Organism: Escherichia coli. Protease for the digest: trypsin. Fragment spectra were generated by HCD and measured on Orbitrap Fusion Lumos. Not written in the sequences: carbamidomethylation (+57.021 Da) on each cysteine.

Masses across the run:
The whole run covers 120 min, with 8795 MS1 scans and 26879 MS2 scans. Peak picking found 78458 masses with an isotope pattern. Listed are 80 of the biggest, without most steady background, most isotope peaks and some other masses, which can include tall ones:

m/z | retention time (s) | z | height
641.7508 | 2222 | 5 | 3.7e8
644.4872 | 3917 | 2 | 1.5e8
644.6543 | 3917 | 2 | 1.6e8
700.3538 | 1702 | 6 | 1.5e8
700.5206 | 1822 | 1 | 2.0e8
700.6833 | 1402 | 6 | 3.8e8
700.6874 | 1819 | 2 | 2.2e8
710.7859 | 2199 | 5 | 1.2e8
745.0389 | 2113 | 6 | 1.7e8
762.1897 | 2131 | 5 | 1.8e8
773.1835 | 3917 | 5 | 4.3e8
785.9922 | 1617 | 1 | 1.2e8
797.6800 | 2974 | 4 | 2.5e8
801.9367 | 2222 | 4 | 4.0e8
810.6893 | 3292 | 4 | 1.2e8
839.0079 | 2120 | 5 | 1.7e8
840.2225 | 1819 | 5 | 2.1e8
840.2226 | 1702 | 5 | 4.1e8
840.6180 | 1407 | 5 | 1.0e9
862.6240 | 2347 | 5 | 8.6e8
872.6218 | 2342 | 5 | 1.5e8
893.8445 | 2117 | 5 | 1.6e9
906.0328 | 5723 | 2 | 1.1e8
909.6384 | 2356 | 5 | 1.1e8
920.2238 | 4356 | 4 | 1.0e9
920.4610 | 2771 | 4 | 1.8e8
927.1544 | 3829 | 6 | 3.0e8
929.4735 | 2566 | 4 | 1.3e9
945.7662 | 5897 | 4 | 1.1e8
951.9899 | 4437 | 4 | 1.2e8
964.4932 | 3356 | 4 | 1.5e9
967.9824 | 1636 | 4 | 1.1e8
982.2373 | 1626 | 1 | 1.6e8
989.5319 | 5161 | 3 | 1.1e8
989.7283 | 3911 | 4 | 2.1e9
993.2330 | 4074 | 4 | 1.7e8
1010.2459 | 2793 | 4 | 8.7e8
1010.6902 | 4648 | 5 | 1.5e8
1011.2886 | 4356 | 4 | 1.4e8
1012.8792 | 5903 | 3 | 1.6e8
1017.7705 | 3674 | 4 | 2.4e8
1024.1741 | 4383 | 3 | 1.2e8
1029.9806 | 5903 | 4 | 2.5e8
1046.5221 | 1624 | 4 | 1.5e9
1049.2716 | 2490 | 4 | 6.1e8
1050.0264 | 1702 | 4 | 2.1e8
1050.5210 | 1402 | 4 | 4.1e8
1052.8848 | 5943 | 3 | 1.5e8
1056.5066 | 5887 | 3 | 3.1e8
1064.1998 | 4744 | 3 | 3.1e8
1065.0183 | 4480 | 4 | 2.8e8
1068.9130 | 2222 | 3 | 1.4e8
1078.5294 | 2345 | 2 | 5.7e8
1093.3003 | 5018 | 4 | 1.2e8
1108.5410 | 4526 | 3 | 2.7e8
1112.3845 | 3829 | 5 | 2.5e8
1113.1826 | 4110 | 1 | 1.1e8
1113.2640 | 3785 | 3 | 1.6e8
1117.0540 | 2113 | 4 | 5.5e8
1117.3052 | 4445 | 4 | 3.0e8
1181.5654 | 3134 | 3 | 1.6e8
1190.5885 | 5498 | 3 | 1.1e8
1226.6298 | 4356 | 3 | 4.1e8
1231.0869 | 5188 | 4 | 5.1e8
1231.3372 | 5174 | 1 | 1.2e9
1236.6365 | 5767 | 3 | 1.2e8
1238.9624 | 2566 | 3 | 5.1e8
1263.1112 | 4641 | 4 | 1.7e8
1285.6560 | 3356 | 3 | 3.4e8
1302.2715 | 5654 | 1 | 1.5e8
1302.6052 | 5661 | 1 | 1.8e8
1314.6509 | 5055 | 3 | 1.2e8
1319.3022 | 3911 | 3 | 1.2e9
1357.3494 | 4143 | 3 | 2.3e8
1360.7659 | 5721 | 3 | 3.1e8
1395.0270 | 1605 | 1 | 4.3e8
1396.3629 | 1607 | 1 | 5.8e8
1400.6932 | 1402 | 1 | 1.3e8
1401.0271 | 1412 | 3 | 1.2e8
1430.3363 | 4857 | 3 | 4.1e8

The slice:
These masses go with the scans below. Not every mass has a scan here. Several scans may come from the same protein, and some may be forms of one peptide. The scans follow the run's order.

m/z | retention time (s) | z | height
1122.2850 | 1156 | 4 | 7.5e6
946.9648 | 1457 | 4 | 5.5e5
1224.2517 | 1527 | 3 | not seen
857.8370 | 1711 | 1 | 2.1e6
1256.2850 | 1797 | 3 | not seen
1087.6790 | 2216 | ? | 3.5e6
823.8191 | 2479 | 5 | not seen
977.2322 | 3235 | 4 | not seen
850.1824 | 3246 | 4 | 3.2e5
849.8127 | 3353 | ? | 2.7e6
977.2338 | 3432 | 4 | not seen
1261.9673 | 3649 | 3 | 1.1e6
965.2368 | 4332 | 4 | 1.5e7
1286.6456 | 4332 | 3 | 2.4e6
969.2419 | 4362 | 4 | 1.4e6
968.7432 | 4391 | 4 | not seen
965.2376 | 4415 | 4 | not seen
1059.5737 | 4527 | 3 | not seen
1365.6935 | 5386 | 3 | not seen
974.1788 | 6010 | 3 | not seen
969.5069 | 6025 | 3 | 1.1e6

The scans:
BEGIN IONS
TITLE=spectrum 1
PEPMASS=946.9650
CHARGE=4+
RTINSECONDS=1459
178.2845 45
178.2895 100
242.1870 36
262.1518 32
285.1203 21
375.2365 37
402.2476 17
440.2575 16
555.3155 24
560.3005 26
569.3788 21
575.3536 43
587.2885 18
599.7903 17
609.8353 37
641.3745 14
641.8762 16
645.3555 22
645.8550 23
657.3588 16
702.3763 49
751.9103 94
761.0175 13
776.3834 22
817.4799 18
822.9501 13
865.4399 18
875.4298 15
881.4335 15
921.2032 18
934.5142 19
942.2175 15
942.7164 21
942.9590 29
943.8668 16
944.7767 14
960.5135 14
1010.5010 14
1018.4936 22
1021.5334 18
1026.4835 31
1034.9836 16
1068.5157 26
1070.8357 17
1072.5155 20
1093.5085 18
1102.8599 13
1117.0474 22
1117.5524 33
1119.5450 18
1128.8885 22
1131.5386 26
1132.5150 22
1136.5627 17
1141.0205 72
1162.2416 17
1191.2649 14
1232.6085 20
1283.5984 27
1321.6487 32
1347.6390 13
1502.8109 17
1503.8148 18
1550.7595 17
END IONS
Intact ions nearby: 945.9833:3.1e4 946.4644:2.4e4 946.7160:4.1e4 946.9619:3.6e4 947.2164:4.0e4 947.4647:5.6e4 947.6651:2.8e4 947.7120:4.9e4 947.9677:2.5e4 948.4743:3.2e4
Best candidate: KALHEANAVGQVAGGVPAMCDGVTQGQDGM(+15.99)ELSLLSR with an M+2 precursor (fairly confident, 90%)
Annotation:
b16^2 751.9103
y21^2 1141.0205
b15^2 702.3763
y5 575.3536
b12^2 609.8353
y3 375.2365
b23^2 isotope 1117.5524
y2 262.1518
y12 1321.6487
b11^2 560.3005
b13^2 isotope 645.8550
b13^2 645.3555
y21-17^2 1132.5150
b23^2 1117.0474
b9 934.5142
y10-17 1119.5450
b16 isotope 1503.8148
y7 817.4799
y9 1021.5334
b16 1502.8109
y14 1550.7595
y10 1136.5627
precursor-17^4 942.2175

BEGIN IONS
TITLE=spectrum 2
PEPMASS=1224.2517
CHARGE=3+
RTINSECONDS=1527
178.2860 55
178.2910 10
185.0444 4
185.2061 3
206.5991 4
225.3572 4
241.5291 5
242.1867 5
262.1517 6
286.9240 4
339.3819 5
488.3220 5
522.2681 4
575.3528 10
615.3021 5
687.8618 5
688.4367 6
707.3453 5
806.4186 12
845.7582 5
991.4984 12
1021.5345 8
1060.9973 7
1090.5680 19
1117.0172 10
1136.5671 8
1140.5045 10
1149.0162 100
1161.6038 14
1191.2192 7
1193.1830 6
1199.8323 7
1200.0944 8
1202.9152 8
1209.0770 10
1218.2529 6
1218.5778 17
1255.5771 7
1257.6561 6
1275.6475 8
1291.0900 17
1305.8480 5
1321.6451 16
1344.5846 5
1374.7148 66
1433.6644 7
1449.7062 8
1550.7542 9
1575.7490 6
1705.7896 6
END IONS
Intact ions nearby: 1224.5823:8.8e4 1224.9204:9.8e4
Best candidate: ALHEANAVGQVAGGVPAM(+15.99)CDGVTQGQDGM(+15.99)ELSLLSR (fairly confident, 90%)
Annotation:
y21^2 1149.0162
b15 1374.7148
b11 1090.5680
y25^2 1291.0900
precursor-17^3 1218.5778
y12 1321.6451
b12 1161.6038
b8 806.4186
b10 991.4984
y5 575.3528
y21-64^2 1117.0172
y21-17^2 1140.5045
y14 1550.7542
precursor-64^3 1202.9152
b14 1275.6475
y13 1449.7062
y9 1021.5345
y10 1136.5671
y24^2 1255.5771
b22^2 1060.9973
y6 688.4367
y2 262.1517
precursor-18^3 1218.2529
b15^2 687.8618
y4 488.3220
b7 707.3453
b5 522.2681

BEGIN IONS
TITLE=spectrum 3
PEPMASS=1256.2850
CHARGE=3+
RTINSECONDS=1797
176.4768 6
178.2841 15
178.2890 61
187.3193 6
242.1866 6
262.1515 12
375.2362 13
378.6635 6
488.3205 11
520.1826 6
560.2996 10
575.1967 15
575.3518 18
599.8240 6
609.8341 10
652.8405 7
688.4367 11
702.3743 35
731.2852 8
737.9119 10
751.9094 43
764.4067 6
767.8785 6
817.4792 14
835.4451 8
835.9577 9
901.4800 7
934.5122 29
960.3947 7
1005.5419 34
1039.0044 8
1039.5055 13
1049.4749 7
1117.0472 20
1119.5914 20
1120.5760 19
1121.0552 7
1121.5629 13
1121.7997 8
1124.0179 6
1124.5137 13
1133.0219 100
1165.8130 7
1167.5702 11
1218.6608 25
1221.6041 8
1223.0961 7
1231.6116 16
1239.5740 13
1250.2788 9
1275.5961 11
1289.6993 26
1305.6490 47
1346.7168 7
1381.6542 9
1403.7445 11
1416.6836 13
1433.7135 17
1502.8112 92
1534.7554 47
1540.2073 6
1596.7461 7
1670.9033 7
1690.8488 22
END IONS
Compared with scan 2, the neutral mass is about 96.10 Da heavier. Recurring here: scan 2's y2, y4, y5 and y6.
Best candidate: KALHEANAVGQVAGGVPAMCDGVTQGQDGMELSLLSR (confident, 99%)
Annotation:
y21^2 1133.0219
b16 1502.8112
y14 1534.7554
y12 1305.6490
b16^2 751.9094
b15^2 702.3743
y9 1005.5419
b9 934.5122
b13 1289.6993
b12 1218.6608
y16 1690.8488
b11 1119.5914
b23^2 1117.0472
y10 1120.5760
y5 575.3518
y13 1433.7135
b25^2 1231.6116
PAMCD internal 575.1967
y7 817.4792
y24^2 1239.5740
b21^2 isotope 1039.5055
y21-17^2 1124.5137
y13-17 1416.6836
y3 375.2362
y2 262.1515
y4 488.3205
b24^2 1167.5702
b15 1403.7445
y6 688.4367
b12^2 609.8341
b11^2 560.2996
precursor-18^3 1250.2788
b28^2 1381.6542
b18^2 835.9577
b8 835.4451
b21^2 1039.0044
b25-17^2 1223.0961
b14 1346.7168
b18 1670.9033
b32^2 1596.7461
b19^2 901.4800
y14^2 767.8785
b7 764.4067
b31^2 1540.2073
y21-18^2 1124.0179

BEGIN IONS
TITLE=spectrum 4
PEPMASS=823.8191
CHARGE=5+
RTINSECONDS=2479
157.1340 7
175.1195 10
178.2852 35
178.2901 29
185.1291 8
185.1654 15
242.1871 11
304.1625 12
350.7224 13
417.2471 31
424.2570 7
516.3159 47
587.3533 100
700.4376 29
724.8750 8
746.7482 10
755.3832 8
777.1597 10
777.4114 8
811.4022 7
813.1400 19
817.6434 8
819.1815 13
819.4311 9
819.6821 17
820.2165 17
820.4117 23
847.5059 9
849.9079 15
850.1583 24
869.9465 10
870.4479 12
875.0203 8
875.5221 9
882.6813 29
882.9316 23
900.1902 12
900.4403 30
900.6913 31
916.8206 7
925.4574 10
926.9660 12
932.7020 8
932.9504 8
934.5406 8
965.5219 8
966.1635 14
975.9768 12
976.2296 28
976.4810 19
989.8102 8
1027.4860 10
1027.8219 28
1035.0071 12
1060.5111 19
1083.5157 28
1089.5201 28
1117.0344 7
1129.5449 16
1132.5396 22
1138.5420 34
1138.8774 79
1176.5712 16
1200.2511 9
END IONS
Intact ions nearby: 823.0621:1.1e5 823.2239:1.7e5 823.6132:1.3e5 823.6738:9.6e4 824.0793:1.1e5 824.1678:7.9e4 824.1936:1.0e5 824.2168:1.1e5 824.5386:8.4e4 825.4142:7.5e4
Best candidate: VIDVIHNELITHSHSSVYSENGFDRDDVSFIAVLER with an M+2 precursor (fairly confident, 85%) or something unlisted (doubtful, 15%)
Annotation:
y5 587.3533
b30^3 isotope 1138.8774
y4 516.3159
b30^3 1138.5420
y3 417.2471
y6 700.4376
b27^3 isotope 1027.8219
b29^3 1089.5201
b28^3 1060.5111
a2 185.1654
y6^2 350.7224
y16^2 926.9660
y15^2 isotope 870.4479
y2 304.1625
y18^2 1035.0071
b27^3 1027.4860
y15^2 869.9465
y1 175.1195
y7 847.5059
y8 934.5406
y26^3 989.8102
b22^3 811.4022
y7^2 424.2570

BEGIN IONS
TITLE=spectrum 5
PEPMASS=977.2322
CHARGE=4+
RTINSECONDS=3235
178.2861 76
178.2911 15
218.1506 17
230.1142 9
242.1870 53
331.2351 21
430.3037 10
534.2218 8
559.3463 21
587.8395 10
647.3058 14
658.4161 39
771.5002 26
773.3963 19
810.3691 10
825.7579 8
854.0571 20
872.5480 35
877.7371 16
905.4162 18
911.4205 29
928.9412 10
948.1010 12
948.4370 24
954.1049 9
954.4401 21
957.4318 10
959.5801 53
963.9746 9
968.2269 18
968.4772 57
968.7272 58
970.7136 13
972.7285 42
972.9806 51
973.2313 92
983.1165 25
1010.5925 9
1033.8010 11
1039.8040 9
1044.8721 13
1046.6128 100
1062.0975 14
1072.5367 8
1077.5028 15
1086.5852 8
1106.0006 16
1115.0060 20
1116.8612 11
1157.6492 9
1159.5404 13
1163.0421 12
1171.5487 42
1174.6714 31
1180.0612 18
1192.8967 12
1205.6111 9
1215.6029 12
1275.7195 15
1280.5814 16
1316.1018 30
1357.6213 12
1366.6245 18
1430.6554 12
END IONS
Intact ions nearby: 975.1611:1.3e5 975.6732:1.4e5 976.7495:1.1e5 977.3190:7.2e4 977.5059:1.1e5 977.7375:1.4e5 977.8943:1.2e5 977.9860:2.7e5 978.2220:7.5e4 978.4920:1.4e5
Best candidate: EFEQIYPKPGWVEHDPM(+15.99)EIW(+31.99)ATQSSTLVEVLAK (tentative, 50%) or EFEQIYPKP(+15.99)GWVEHDPMEIW(+31.99)ATQSSTLVEVLAK (doubtful, 25%) or EFEQIYPKPGW(+15.99)VEHDPMEIW(+31.99)ATQSSTLVEVLAK (doubtful, 5%) or something unlisted (doubtful, 20%)
The fragments leave the site open.
Annotation for the first candidate:
y10 1046.6128
precursor-17^4 isotope 973.2313
y9 959.5801
precursor-17^4 972.9806
precursor-18^4 972.7285
b19^2 1171.5487
y6 658.4161
y8 872.5480
y11 1174.6714
b21^2 1316.1018
b22^3 911.4205
y7 771.5002
b24^3 983.1165
b23^3 isotope 954.4401
y3 331.2351
y5 559.3463
b20^3 854.0571
b18^2 1115.0060
b22^2 1366.6245
y2 218.1506
b21^3 877.7371
b18-18^2 1106.0006
b20^2 1280.5814
y12 1275.7195
b5 647.3058
b29^3 1159.5404
b22-18^2 1357.6213
b23^2 1430.6554
b19-17^2 1163.0421
y4 430.3037
y11^2 587.8395
b6 810.3691
b23^3 954.1049
y11-17 1157.6492
TQ internal 230.1142
b4 534.2218

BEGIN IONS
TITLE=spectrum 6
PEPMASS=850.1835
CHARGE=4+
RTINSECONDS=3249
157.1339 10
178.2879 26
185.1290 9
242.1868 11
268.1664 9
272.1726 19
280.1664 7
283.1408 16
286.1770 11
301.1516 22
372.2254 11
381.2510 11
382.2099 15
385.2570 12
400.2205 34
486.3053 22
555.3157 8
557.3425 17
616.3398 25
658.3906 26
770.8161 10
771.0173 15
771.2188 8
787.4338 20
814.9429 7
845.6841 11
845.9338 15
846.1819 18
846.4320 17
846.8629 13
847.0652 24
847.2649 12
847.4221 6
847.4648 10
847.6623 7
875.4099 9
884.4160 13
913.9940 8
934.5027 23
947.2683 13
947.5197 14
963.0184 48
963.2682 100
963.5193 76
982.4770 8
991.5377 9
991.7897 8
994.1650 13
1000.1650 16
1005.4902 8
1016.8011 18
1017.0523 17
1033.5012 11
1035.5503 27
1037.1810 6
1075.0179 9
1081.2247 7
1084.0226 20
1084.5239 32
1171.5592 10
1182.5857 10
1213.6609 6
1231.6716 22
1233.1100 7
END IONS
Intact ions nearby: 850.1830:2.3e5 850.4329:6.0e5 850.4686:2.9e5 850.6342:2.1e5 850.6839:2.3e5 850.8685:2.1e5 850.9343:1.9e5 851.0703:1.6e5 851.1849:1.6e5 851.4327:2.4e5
Best candidate: GATAVPGFIDAHLHIESSMMTPVTFETATLPR (fairly confident, 90%)
Annotation:
b5 400.2205
b21^2 isotope 1084.5239
y9 1035.5503
y6 658.3906
y11^2 616.3398
y8 934.5027
b4 301.1516
y11 1231.6716
y4 486.3053
b21^2 1084.0226
y7 787.4338
y2 272.1726
precursor-18^4 2nd isotope 846.1819
y5 557.3425
precursor-18^4 3rd isotope 846.4320
y27^3 1000.1650
b4-18 283.1408
b5-18 382.2099
precursor-18^4 isotope 845.9338
y3 385.2570
b20^2 1033.5012
ATL internal 286.1770
a5 372.2254
precursor-18^4 845.6841
AVP internal 268.1664
b21-18^2 1075.0179
y11-18 1213.6609

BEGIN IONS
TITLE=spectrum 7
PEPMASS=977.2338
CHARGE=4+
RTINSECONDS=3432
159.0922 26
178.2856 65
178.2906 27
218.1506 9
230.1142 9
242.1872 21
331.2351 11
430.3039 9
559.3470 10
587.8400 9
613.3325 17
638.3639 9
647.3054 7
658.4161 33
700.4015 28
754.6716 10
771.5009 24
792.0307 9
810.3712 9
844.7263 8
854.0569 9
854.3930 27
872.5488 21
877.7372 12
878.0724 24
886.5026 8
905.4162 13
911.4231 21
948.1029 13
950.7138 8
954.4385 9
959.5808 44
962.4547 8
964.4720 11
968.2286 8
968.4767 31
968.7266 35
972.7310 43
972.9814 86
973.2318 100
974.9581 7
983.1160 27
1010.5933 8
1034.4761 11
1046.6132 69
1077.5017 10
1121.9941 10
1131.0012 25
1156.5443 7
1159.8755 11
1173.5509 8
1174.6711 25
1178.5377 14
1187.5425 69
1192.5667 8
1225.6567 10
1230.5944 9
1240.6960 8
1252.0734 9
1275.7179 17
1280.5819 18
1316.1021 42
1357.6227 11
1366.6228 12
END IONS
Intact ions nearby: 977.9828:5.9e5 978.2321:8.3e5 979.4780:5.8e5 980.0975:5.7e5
Best candidate: EFEQIYPKPGW(+31.99)VEHDPM(+15.99)EIWATQSSTLVEVLAK (tentative, 50%) or EFEQIYPKP(+15.99)GW(+31.99)VEHDPMEIWATQSSTLVEVLAK (doubtful, 25%) or something unlisted (doubtful, 25%)
The fragments leave the site open.
Annotation for the first candidate:
precursor-17^4 isotope 973.2318
precursor-17^4 972.9814
b19^2 1187.5425
y10 1046.6132
y9 959.5808
precursor-18^4 972.7310
b21^2 1316.1021
y6 658.4161
b24^3 983.1160
imm. W 159.0922
y11 1174.6711
b18^2 1131.0012
y7 771.5009
b21^3 isotope 878.0724
y8 872.5488
b22^3 911.4231
b20^2 1280.5819
y12 1275.7179
b19-18^2 1178.5377
b22^2 1366.6228
b21^3 877.7372
y3 331.2351
b22-18^2 1357.6227
y5 559.3470
b18-18^2 1121.9941
y12^2 638.3639
y11^2 587.8400
y2 218.1506
TQ internal 230.1142
y4 430.3039
b20^3 854.0569
b19^3 792.0307
b6 810.3712
b30^3 1192.5667
b5 647.3054

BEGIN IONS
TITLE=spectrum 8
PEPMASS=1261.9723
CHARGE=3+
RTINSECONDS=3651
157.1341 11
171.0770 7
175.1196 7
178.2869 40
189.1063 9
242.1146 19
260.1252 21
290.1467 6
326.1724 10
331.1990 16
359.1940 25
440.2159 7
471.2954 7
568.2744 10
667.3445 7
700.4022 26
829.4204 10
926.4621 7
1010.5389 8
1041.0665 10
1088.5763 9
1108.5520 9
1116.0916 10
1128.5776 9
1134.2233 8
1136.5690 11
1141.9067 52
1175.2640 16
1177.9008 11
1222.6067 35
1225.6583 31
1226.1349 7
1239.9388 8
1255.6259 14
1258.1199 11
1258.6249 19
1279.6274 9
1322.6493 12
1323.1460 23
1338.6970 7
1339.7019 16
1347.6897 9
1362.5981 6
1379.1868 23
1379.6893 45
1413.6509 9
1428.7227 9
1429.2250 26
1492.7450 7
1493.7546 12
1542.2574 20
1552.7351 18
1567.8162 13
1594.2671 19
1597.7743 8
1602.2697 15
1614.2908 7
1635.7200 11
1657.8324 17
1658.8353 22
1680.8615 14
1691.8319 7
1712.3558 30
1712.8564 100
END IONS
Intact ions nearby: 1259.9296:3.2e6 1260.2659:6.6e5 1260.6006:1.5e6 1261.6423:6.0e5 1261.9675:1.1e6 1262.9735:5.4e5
Best candidate: TSAVPVENQVIEAPAVVFESQHDVM(+15.99)PAFEAGLLDR with an M+2 precursor (fairly confident, 85%) or something unlisted (doubtful, 15%)
Annotation:
y31^2 isotope 1712.8564
y25^2 isotope 1379.6893
y22^2 1222.6067
y31^2 1712.3558
y26^2 isotope 1429.2250
b4 359.1940
y25^2 1379.1868
y24^2 isotope 1323.1460
b3 260.1252
b3-18 242.1146
y23^2 isotope 1258.6249
b13 isotope 1339.7019
a4 331.1990
precursor-17^3 1255.6259
y24^2 1322.6493
y23^2 1258.1199
PVENQ internal 568.2744
PVE internal 326.1724
y10 1088.5763
y26^2 1428.7227
y29^2 1614.2908
PVENQV internal 667.3445
y27^2 1492.7450
b13 1338.6970
b2-18 171.0770
y1 175.1196
b9 926.4621
PVEN internal 440.2159
y2 290.1467

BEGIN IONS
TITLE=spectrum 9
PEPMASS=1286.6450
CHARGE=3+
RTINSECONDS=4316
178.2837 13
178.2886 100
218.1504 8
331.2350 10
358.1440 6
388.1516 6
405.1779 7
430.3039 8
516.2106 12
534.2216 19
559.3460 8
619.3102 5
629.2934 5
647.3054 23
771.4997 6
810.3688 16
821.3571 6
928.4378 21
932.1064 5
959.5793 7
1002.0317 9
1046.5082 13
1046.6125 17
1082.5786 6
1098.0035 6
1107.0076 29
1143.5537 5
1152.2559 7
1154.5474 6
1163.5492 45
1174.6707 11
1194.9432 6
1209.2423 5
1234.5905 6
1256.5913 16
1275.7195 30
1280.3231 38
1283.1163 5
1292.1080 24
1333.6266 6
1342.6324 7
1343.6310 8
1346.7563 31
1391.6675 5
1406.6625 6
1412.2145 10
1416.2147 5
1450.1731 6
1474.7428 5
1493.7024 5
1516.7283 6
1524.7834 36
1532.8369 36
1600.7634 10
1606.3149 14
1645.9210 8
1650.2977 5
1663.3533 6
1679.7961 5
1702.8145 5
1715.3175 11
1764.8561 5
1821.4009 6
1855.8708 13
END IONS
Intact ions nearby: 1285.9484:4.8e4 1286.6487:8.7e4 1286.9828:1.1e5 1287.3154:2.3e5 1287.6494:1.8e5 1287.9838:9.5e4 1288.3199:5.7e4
Best candidate: EFEQIYPKPGWVEHDPMEIWATQSSTLVEVLAK (confident, 99%)
Annotation:
b19^2 1163.5492
y14 1532.8369
y27^2 1524.7834
y13 1346.7563
y12 1275.7195
b18^2 1107.0076
b21^2 1292.1080
b5 647.3054
b15^2 928.4378
b4 534.2216
y10 1046.6125
b20^2 1256.5913
b6 810.3688
y28^2 1606.3149
b15 1855.8708
b4-18 516.2106
y11 1174.6707
y3 331.2350
y25^2 1412.2145
b27^2 1600.7634
y18^2 1002.0317
y5 559.3460
y2 218.1504
y4 430.3039
y15 1645.9210
b22^2 1342.6324
y9 959.5793
FEQ internal 405.1779
b3-18 388.1516
b22-18^2 1333.6266
b23^2 1406.6625
b18-18^2 1098.0035
PME internal 358.1440
b24^2 1450.1731
y7 771.4997
b19-18^2 1154.5474
b25^2 1493.7024
b28^2 1650.2977
b5-18 629.2934
b12 1474.7428
a5 619.3102

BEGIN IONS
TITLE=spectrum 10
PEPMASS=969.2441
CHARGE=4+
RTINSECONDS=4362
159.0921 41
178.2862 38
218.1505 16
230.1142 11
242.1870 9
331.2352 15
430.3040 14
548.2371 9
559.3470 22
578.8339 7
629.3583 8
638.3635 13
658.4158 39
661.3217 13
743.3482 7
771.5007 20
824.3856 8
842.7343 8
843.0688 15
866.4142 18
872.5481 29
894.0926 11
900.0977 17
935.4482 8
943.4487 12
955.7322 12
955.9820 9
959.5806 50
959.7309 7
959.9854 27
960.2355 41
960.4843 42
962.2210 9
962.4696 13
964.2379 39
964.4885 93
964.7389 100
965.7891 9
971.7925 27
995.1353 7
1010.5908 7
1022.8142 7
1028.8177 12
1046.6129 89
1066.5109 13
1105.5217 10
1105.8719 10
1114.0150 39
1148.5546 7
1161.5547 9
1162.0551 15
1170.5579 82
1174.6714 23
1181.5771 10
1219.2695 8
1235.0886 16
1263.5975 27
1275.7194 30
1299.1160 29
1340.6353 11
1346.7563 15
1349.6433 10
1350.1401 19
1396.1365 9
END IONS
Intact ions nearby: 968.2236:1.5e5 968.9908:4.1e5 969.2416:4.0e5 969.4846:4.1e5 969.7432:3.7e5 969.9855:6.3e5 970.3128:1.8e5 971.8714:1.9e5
Relative to scan 9, the neutral mass is about 16.03 Da heavier. Recurring here: that scan's y4, y5, y7, y9, y10, y11, y12 and y13.
Best candidate: EFEQIYPKPGWVEHDPM(+15.99)EIWATQSSTLVEVLAK (fairly confident, 90%)
Annotation:
precursor-18^4 964.7389
y10 1046.6129
y9 959.5806
imm. W 159.0921
y6 658.4158
y12 1275.7194
y8 872.5481
y11 1174.6714
y5 559.3470
y7 771.5007
y2 218.1505
y3 331.2352
y13 1346.7563
y4 430.3040
y12^2 638.3635
b23^3 943.4487
b28^3 1105.8719
y12-18^2 629.3583
y11-18^2 578.8339

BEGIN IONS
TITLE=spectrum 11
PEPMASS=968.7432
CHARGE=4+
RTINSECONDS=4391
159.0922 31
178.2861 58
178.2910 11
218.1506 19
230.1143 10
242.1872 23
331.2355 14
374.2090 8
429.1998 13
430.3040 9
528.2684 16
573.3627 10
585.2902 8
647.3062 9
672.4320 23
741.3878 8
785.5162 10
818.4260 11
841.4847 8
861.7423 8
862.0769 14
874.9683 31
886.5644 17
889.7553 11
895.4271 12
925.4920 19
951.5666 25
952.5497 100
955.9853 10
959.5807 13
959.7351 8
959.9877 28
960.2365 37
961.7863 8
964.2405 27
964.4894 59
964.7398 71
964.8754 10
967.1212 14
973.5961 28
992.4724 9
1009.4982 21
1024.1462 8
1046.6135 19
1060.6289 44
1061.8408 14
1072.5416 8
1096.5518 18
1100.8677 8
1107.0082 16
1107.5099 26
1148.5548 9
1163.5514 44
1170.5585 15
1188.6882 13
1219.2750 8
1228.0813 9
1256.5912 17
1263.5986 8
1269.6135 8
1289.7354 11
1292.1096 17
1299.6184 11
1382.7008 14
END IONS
Best candidate: EFEQIYPKPGWVEHDPMEIWATQSSTLVE(+14.02)VLAK (tentative, 40%) or something unlisted (tentative, 60%)
Annotation:
precursor-17^4 isotope 964.7398
precursor-17^4 964.4894
y10 1060.6289
b19^2 1163.5514
imm. W 159.0922
y9 973.5961
precursor-18^4 964.2405
b18^2 isotope 1107.5099
y6 672.4320
y2 218.1506
b20^2 1256.5912
b21^2 1292.1096
y8 886.5644
b18^2 1107.0082
b21^3 isotope 862.0769
y3 331.2355
b24^3 967.1212
y11 1188.6882
b22^3 895.4271
y12 1289.7354
y7 785.5162
y5 573.3627
y4 430.3040
b5 647.3062
b21^3 861.7423
IYP internal 374.2090

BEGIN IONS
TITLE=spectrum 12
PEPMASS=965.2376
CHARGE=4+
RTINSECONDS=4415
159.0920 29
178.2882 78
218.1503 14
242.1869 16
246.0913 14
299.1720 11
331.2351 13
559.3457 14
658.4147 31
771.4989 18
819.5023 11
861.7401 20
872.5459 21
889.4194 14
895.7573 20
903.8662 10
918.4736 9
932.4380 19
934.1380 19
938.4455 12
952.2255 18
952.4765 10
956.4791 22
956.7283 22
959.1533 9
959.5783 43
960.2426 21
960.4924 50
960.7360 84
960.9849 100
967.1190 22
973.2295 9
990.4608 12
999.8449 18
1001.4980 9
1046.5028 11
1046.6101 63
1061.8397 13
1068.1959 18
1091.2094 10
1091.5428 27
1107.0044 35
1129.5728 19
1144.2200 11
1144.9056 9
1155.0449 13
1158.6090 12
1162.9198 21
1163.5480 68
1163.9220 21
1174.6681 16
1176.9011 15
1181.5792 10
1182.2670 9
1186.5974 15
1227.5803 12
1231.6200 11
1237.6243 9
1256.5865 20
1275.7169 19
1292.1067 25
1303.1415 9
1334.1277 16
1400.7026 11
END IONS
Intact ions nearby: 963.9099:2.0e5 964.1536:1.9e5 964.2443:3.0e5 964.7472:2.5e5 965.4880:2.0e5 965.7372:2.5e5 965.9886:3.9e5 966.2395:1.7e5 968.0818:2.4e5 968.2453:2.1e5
Same neutral mass as scan 9, at another charge, but 2 min later. Shared peaks include scan 9's y2, y3, y5, y7, y9, y10, y11 and y12.
Best candidate: EFEQIYPKPGWVEHDPMEIWATQSSTLVEVLAK (fairly confident, 90%)
Annotation:
precursor-17^4 960.9849
precursor-18^4 960.7360
b19^2 1163.5480
y10 1046.6101
y9 959.5783
b18^2 1107.0044
y6 658.4147
imm. W 159.0920
b21^2 1292.1067
b24^3 967.1190
y8 872.5459
b21^3 861.7401
b20^2 1256.5865
y12 1275.7169
y7 771.4989
y11 1174.6681
b22-17^2 1334.1277
y5 559.3457
y2 218.1503
b19-17^2 1155.0449
y3 331.2351

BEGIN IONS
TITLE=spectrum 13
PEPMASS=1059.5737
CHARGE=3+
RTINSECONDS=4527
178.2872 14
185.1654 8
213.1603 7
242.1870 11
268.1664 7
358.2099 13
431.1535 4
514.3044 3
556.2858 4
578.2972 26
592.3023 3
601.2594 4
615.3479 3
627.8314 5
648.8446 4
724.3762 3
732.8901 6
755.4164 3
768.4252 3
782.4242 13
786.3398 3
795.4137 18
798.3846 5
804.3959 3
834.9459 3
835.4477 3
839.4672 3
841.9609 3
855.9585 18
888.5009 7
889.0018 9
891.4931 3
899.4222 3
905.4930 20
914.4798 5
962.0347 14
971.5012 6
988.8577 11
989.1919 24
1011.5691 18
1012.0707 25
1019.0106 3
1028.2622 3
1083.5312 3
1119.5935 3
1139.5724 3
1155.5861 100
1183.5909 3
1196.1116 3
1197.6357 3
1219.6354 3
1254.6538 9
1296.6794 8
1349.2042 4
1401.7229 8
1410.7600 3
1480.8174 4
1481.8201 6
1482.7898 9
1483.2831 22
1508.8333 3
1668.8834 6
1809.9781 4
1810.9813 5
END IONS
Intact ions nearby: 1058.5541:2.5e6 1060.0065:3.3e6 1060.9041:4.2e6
Best candidate: IVPGLTMAALSFGHLPAVFVPSGPMASGLPNK (fairly confident, 90%)
Annotation:
y12 1155.5861
y12^2 578.2972
b20^2 isotope 1012.0707
y30^3 isotope 989.1919
y30^2 isotope 1483.2831
b20^2 1011.5691
b19^2 962.0347
y3 358.2099
y30^3 988.8577
b18^2 isotope 889.0018
y30^2 1482.7898
y13 1254.6538
a2 185.1654
y14 1401.7229
PGL internal 268.1664
b2 213.1603
b18^2 888.5009
y17 1668.8834
y10 971.5012
y9 914.4798
y13^2 627.8314
y27^2 1349.2042
b15 1508.8333
y17^2 isotope 835.4477
y17^2 834.9459
y24^2 1197.6357
y18^2 891.4931
y6 615.3479
PAVFV internal 514.3044

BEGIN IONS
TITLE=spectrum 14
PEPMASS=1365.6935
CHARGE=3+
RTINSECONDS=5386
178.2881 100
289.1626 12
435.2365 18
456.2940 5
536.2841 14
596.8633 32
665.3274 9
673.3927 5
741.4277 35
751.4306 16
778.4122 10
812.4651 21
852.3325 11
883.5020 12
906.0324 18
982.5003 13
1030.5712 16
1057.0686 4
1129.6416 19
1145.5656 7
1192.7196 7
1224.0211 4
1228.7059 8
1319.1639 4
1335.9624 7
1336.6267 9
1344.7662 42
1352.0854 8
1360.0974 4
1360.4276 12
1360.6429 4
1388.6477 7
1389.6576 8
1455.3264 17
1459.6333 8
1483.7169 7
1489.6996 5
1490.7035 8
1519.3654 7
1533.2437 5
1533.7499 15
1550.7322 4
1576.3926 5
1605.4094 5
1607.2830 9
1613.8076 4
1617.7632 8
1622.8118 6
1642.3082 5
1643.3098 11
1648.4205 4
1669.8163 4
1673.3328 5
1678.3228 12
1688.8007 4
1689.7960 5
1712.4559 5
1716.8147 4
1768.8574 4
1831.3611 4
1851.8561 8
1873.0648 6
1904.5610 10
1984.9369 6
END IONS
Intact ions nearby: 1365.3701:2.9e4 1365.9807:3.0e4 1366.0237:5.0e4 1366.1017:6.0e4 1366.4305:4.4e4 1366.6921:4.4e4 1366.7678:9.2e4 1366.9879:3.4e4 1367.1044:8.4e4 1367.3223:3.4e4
Best candidate: VDIGFIEGPCHSTEIISEPWLEDELVVFAAPTSPLAR (fairly confident, 90%)
Annotation:
y7 741.4277
y8 812.4651
y11 1129.6416
y10 1030.5712
b27^2 isotope 1533.7499
y9 883.5020
y12 1228.7059
b26^2 1483.7169
b18 1984.9369
b27^2 1533.2437
y4 456.2940
b29^2 1642.3082
b16 1768.8574

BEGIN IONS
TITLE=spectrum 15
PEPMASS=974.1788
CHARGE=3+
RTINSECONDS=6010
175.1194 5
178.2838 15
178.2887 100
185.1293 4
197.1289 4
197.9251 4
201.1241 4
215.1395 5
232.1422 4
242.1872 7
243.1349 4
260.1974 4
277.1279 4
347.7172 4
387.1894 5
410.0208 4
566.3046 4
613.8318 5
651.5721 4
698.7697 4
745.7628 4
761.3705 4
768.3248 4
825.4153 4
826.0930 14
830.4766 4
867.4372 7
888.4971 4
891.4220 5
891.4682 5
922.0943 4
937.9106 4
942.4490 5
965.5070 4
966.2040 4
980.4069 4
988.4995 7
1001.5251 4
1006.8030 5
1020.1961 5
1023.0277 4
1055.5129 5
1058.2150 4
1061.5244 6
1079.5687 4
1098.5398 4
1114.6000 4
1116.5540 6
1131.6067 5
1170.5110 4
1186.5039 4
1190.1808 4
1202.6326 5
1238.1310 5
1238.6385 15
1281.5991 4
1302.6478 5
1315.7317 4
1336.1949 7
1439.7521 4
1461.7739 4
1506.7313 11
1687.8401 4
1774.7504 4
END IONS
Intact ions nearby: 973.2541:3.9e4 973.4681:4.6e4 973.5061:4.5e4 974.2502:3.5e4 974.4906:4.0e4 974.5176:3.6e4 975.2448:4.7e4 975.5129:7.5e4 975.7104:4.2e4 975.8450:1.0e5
Best candidate: E(+14.02)VTALGAAYLAGLAVGFWQNLDELQEK (doubtful, 35%) or something unlisted (leaning, 65%)
Annotation:
y12 1506.7313
y8 988.4995
y9 1116.5540
a2 215.1395
b12 1131.6067
y10 1302.6478
y3-17 387.1894
y6 761.3705
y9-18 1098.5398
b14 1315.7317
b2 243.1349

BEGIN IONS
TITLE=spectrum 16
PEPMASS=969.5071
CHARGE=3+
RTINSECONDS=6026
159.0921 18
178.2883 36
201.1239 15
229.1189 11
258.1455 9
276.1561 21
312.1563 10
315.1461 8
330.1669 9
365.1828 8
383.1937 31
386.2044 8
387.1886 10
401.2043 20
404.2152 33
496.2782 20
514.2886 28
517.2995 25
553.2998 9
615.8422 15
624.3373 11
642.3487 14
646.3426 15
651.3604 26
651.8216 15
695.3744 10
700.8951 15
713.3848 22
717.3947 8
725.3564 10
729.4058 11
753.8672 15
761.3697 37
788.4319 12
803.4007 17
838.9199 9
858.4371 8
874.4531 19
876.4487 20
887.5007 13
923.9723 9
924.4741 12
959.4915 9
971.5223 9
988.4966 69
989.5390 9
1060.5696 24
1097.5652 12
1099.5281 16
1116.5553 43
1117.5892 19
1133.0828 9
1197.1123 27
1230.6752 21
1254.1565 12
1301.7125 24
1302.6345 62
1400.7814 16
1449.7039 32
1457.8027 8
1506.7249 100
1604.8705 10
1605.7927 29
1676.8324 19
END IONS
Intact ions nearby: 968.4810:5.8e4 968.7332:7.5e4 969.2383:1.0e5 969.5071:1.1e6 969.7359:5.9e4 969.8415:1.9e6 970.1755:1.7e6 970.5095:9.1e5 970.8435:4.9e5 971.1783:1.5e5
Best candidate: EVTALGAAYLAGLAVGFWQNLDELQEK (confident, 99%)
Annotation:
y12 1506.7249
y8 988.4966
y10 1302.6345
y9 1116.5553
y6 761.3697
y3 404.2152
y11 1449.7039
b4-18 383.1937
y13 1605.7927
b5 514.2886
y22^2 1197.1123
y4 517.2995
b11 1060.5696
b14 1301.7125
b8 713.3848
b13 1230.6752
y2 276.1561
b5-18 496.2782
b9 876.4487
b4 401.2043
b12 1117.5892
y14 1676.8324
y7 874.4531
imm. W 159.0921
y13^2 803.4007
y9-17 1099.5281
b15 1400.7814
a2 201.1239
y12^2 753.8672
y5 646.3426
y10^2 651.8216
b7 642.3487
y16^2 isotope 924.4741
y19^2 1097.5652
b7-18 624.3373
b2 229.1189
b3-18 312.1563
b8-18 695.3744
b17 1604.8705
y11^2 725.3564
y3-17 387.1886
y20^2 1133.0828
y16^2 923.9723
b10-18 971.5223
y17^2 959.4915
b3 330.1669
y2-18 258.1455
b6-18 553.2998
b10 989.5390
y14^2 838.9199
y3-18 386.2044
b9-18 858.4371
WQ internal 315.1461
b16 1457.8027

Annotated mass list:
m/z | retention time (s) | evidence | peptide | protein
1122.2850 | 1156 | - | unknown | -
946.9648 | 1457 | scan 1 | KALHEANAVGQVAGGVPAMCDGVTQGQDGM(+15.99)ELSLLSR with an M+2 precursor | edd
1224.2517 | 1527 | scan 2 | ALHEANAVGQVAGGVPAM(+15.99)CDGVTQGQDGM(+15.99)ELSLLSR | edd
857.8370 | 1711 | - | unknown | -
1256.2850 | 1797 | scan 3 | KALHEANAVGQVAGGVPAMCDGVTQGQDGMELSLLSR | edd
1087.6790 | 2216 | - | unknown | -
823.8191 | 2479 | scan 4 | VIDVIHNELITHSHSSVYSENGFDRDDVSFIAVLER with an M+2 precursor | ade
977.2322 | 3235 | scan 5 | EFEQIYPKPGWVEHDPM(+15.99)EIW(+31.99)ATQSSTLVEVLAK (site uncertain) | glpK
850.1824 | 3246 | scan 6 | GATAVPGFIDAHLHIESSMMTPVTFETATLPR | ade
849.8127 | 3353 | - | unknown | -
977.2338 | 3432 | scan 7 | EFEQIYPKPGW(+31.99)VEHDPM(+15.99)EIWATQSSTLVEVLAK (uncertain) | glpK, if the peptide is right
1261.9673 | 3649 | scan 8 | TSAVPVENQVIEAPAVVFESQHDVM(+15.99)PAFEAGLLDR with an M+2 precursor | edd
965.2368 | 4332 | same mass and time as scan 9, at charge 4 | EFEQIYPKPGWVEHDPMEIWATQSSTLVEVLAK | glpK
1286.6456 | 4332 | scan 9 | EFEQIYPKPGWVEHDPMEIWATQSSTLVEVLAK | glpK
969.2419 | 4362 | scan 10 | EFEQIYPKPGWVEHDPM(+15.99)EIWATQSSTLVEVLAK | glpK
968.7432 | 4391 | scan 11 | EFEQIYPKPGWVEHDPMEIWATQSSTLVE(+14.02)VLAK (only a guess) | glpK, if the peptide is right
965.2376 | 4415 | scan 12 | EFEQIYPKPGWVEHDPMEIWATQSSTLVEVLAK | glpK
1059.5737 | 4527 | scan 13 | IVPGLTMAALSFGHLPAVFVPSGPMASGLPNK | edd
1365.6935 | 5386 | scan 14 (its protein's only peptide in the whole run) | VDIGFIEGPCHSTEIISEPWLEDELVVFAAPTSPLAR | yeiE (rests on one peptide)
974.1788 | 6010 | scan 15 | E(+14.02)VTALGAAYLAGLAVGFWQNLDELQEK (only a guess) | glpK, if the peptide is right
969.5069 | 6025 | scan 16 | EVTALGAAYLAGLAVGFWQNLDELQEK | glpK

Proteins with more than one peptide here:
- Scans 1, 2, 3, 8 and 13: 4 peptides of Phosphogluconate dehydratase (edd, P0ADF7). These scans cover residues 93-129, 157-188 and 434-468 of its 603 residues.
- Scans 4 and 6: 2 peptides of Adenine deaminase (ade, P31441). These scans cover residues 79-110 and 410-445 of its 588 residues.
- Scans 5, 9, 10, 12 and 16: 2 peptides of Glycerol kinase (glpK, P0A6F4). These scans cover residues 35-67 and 438-464 of its 502 residues. Scans 7, 11 and 15 may belong here too.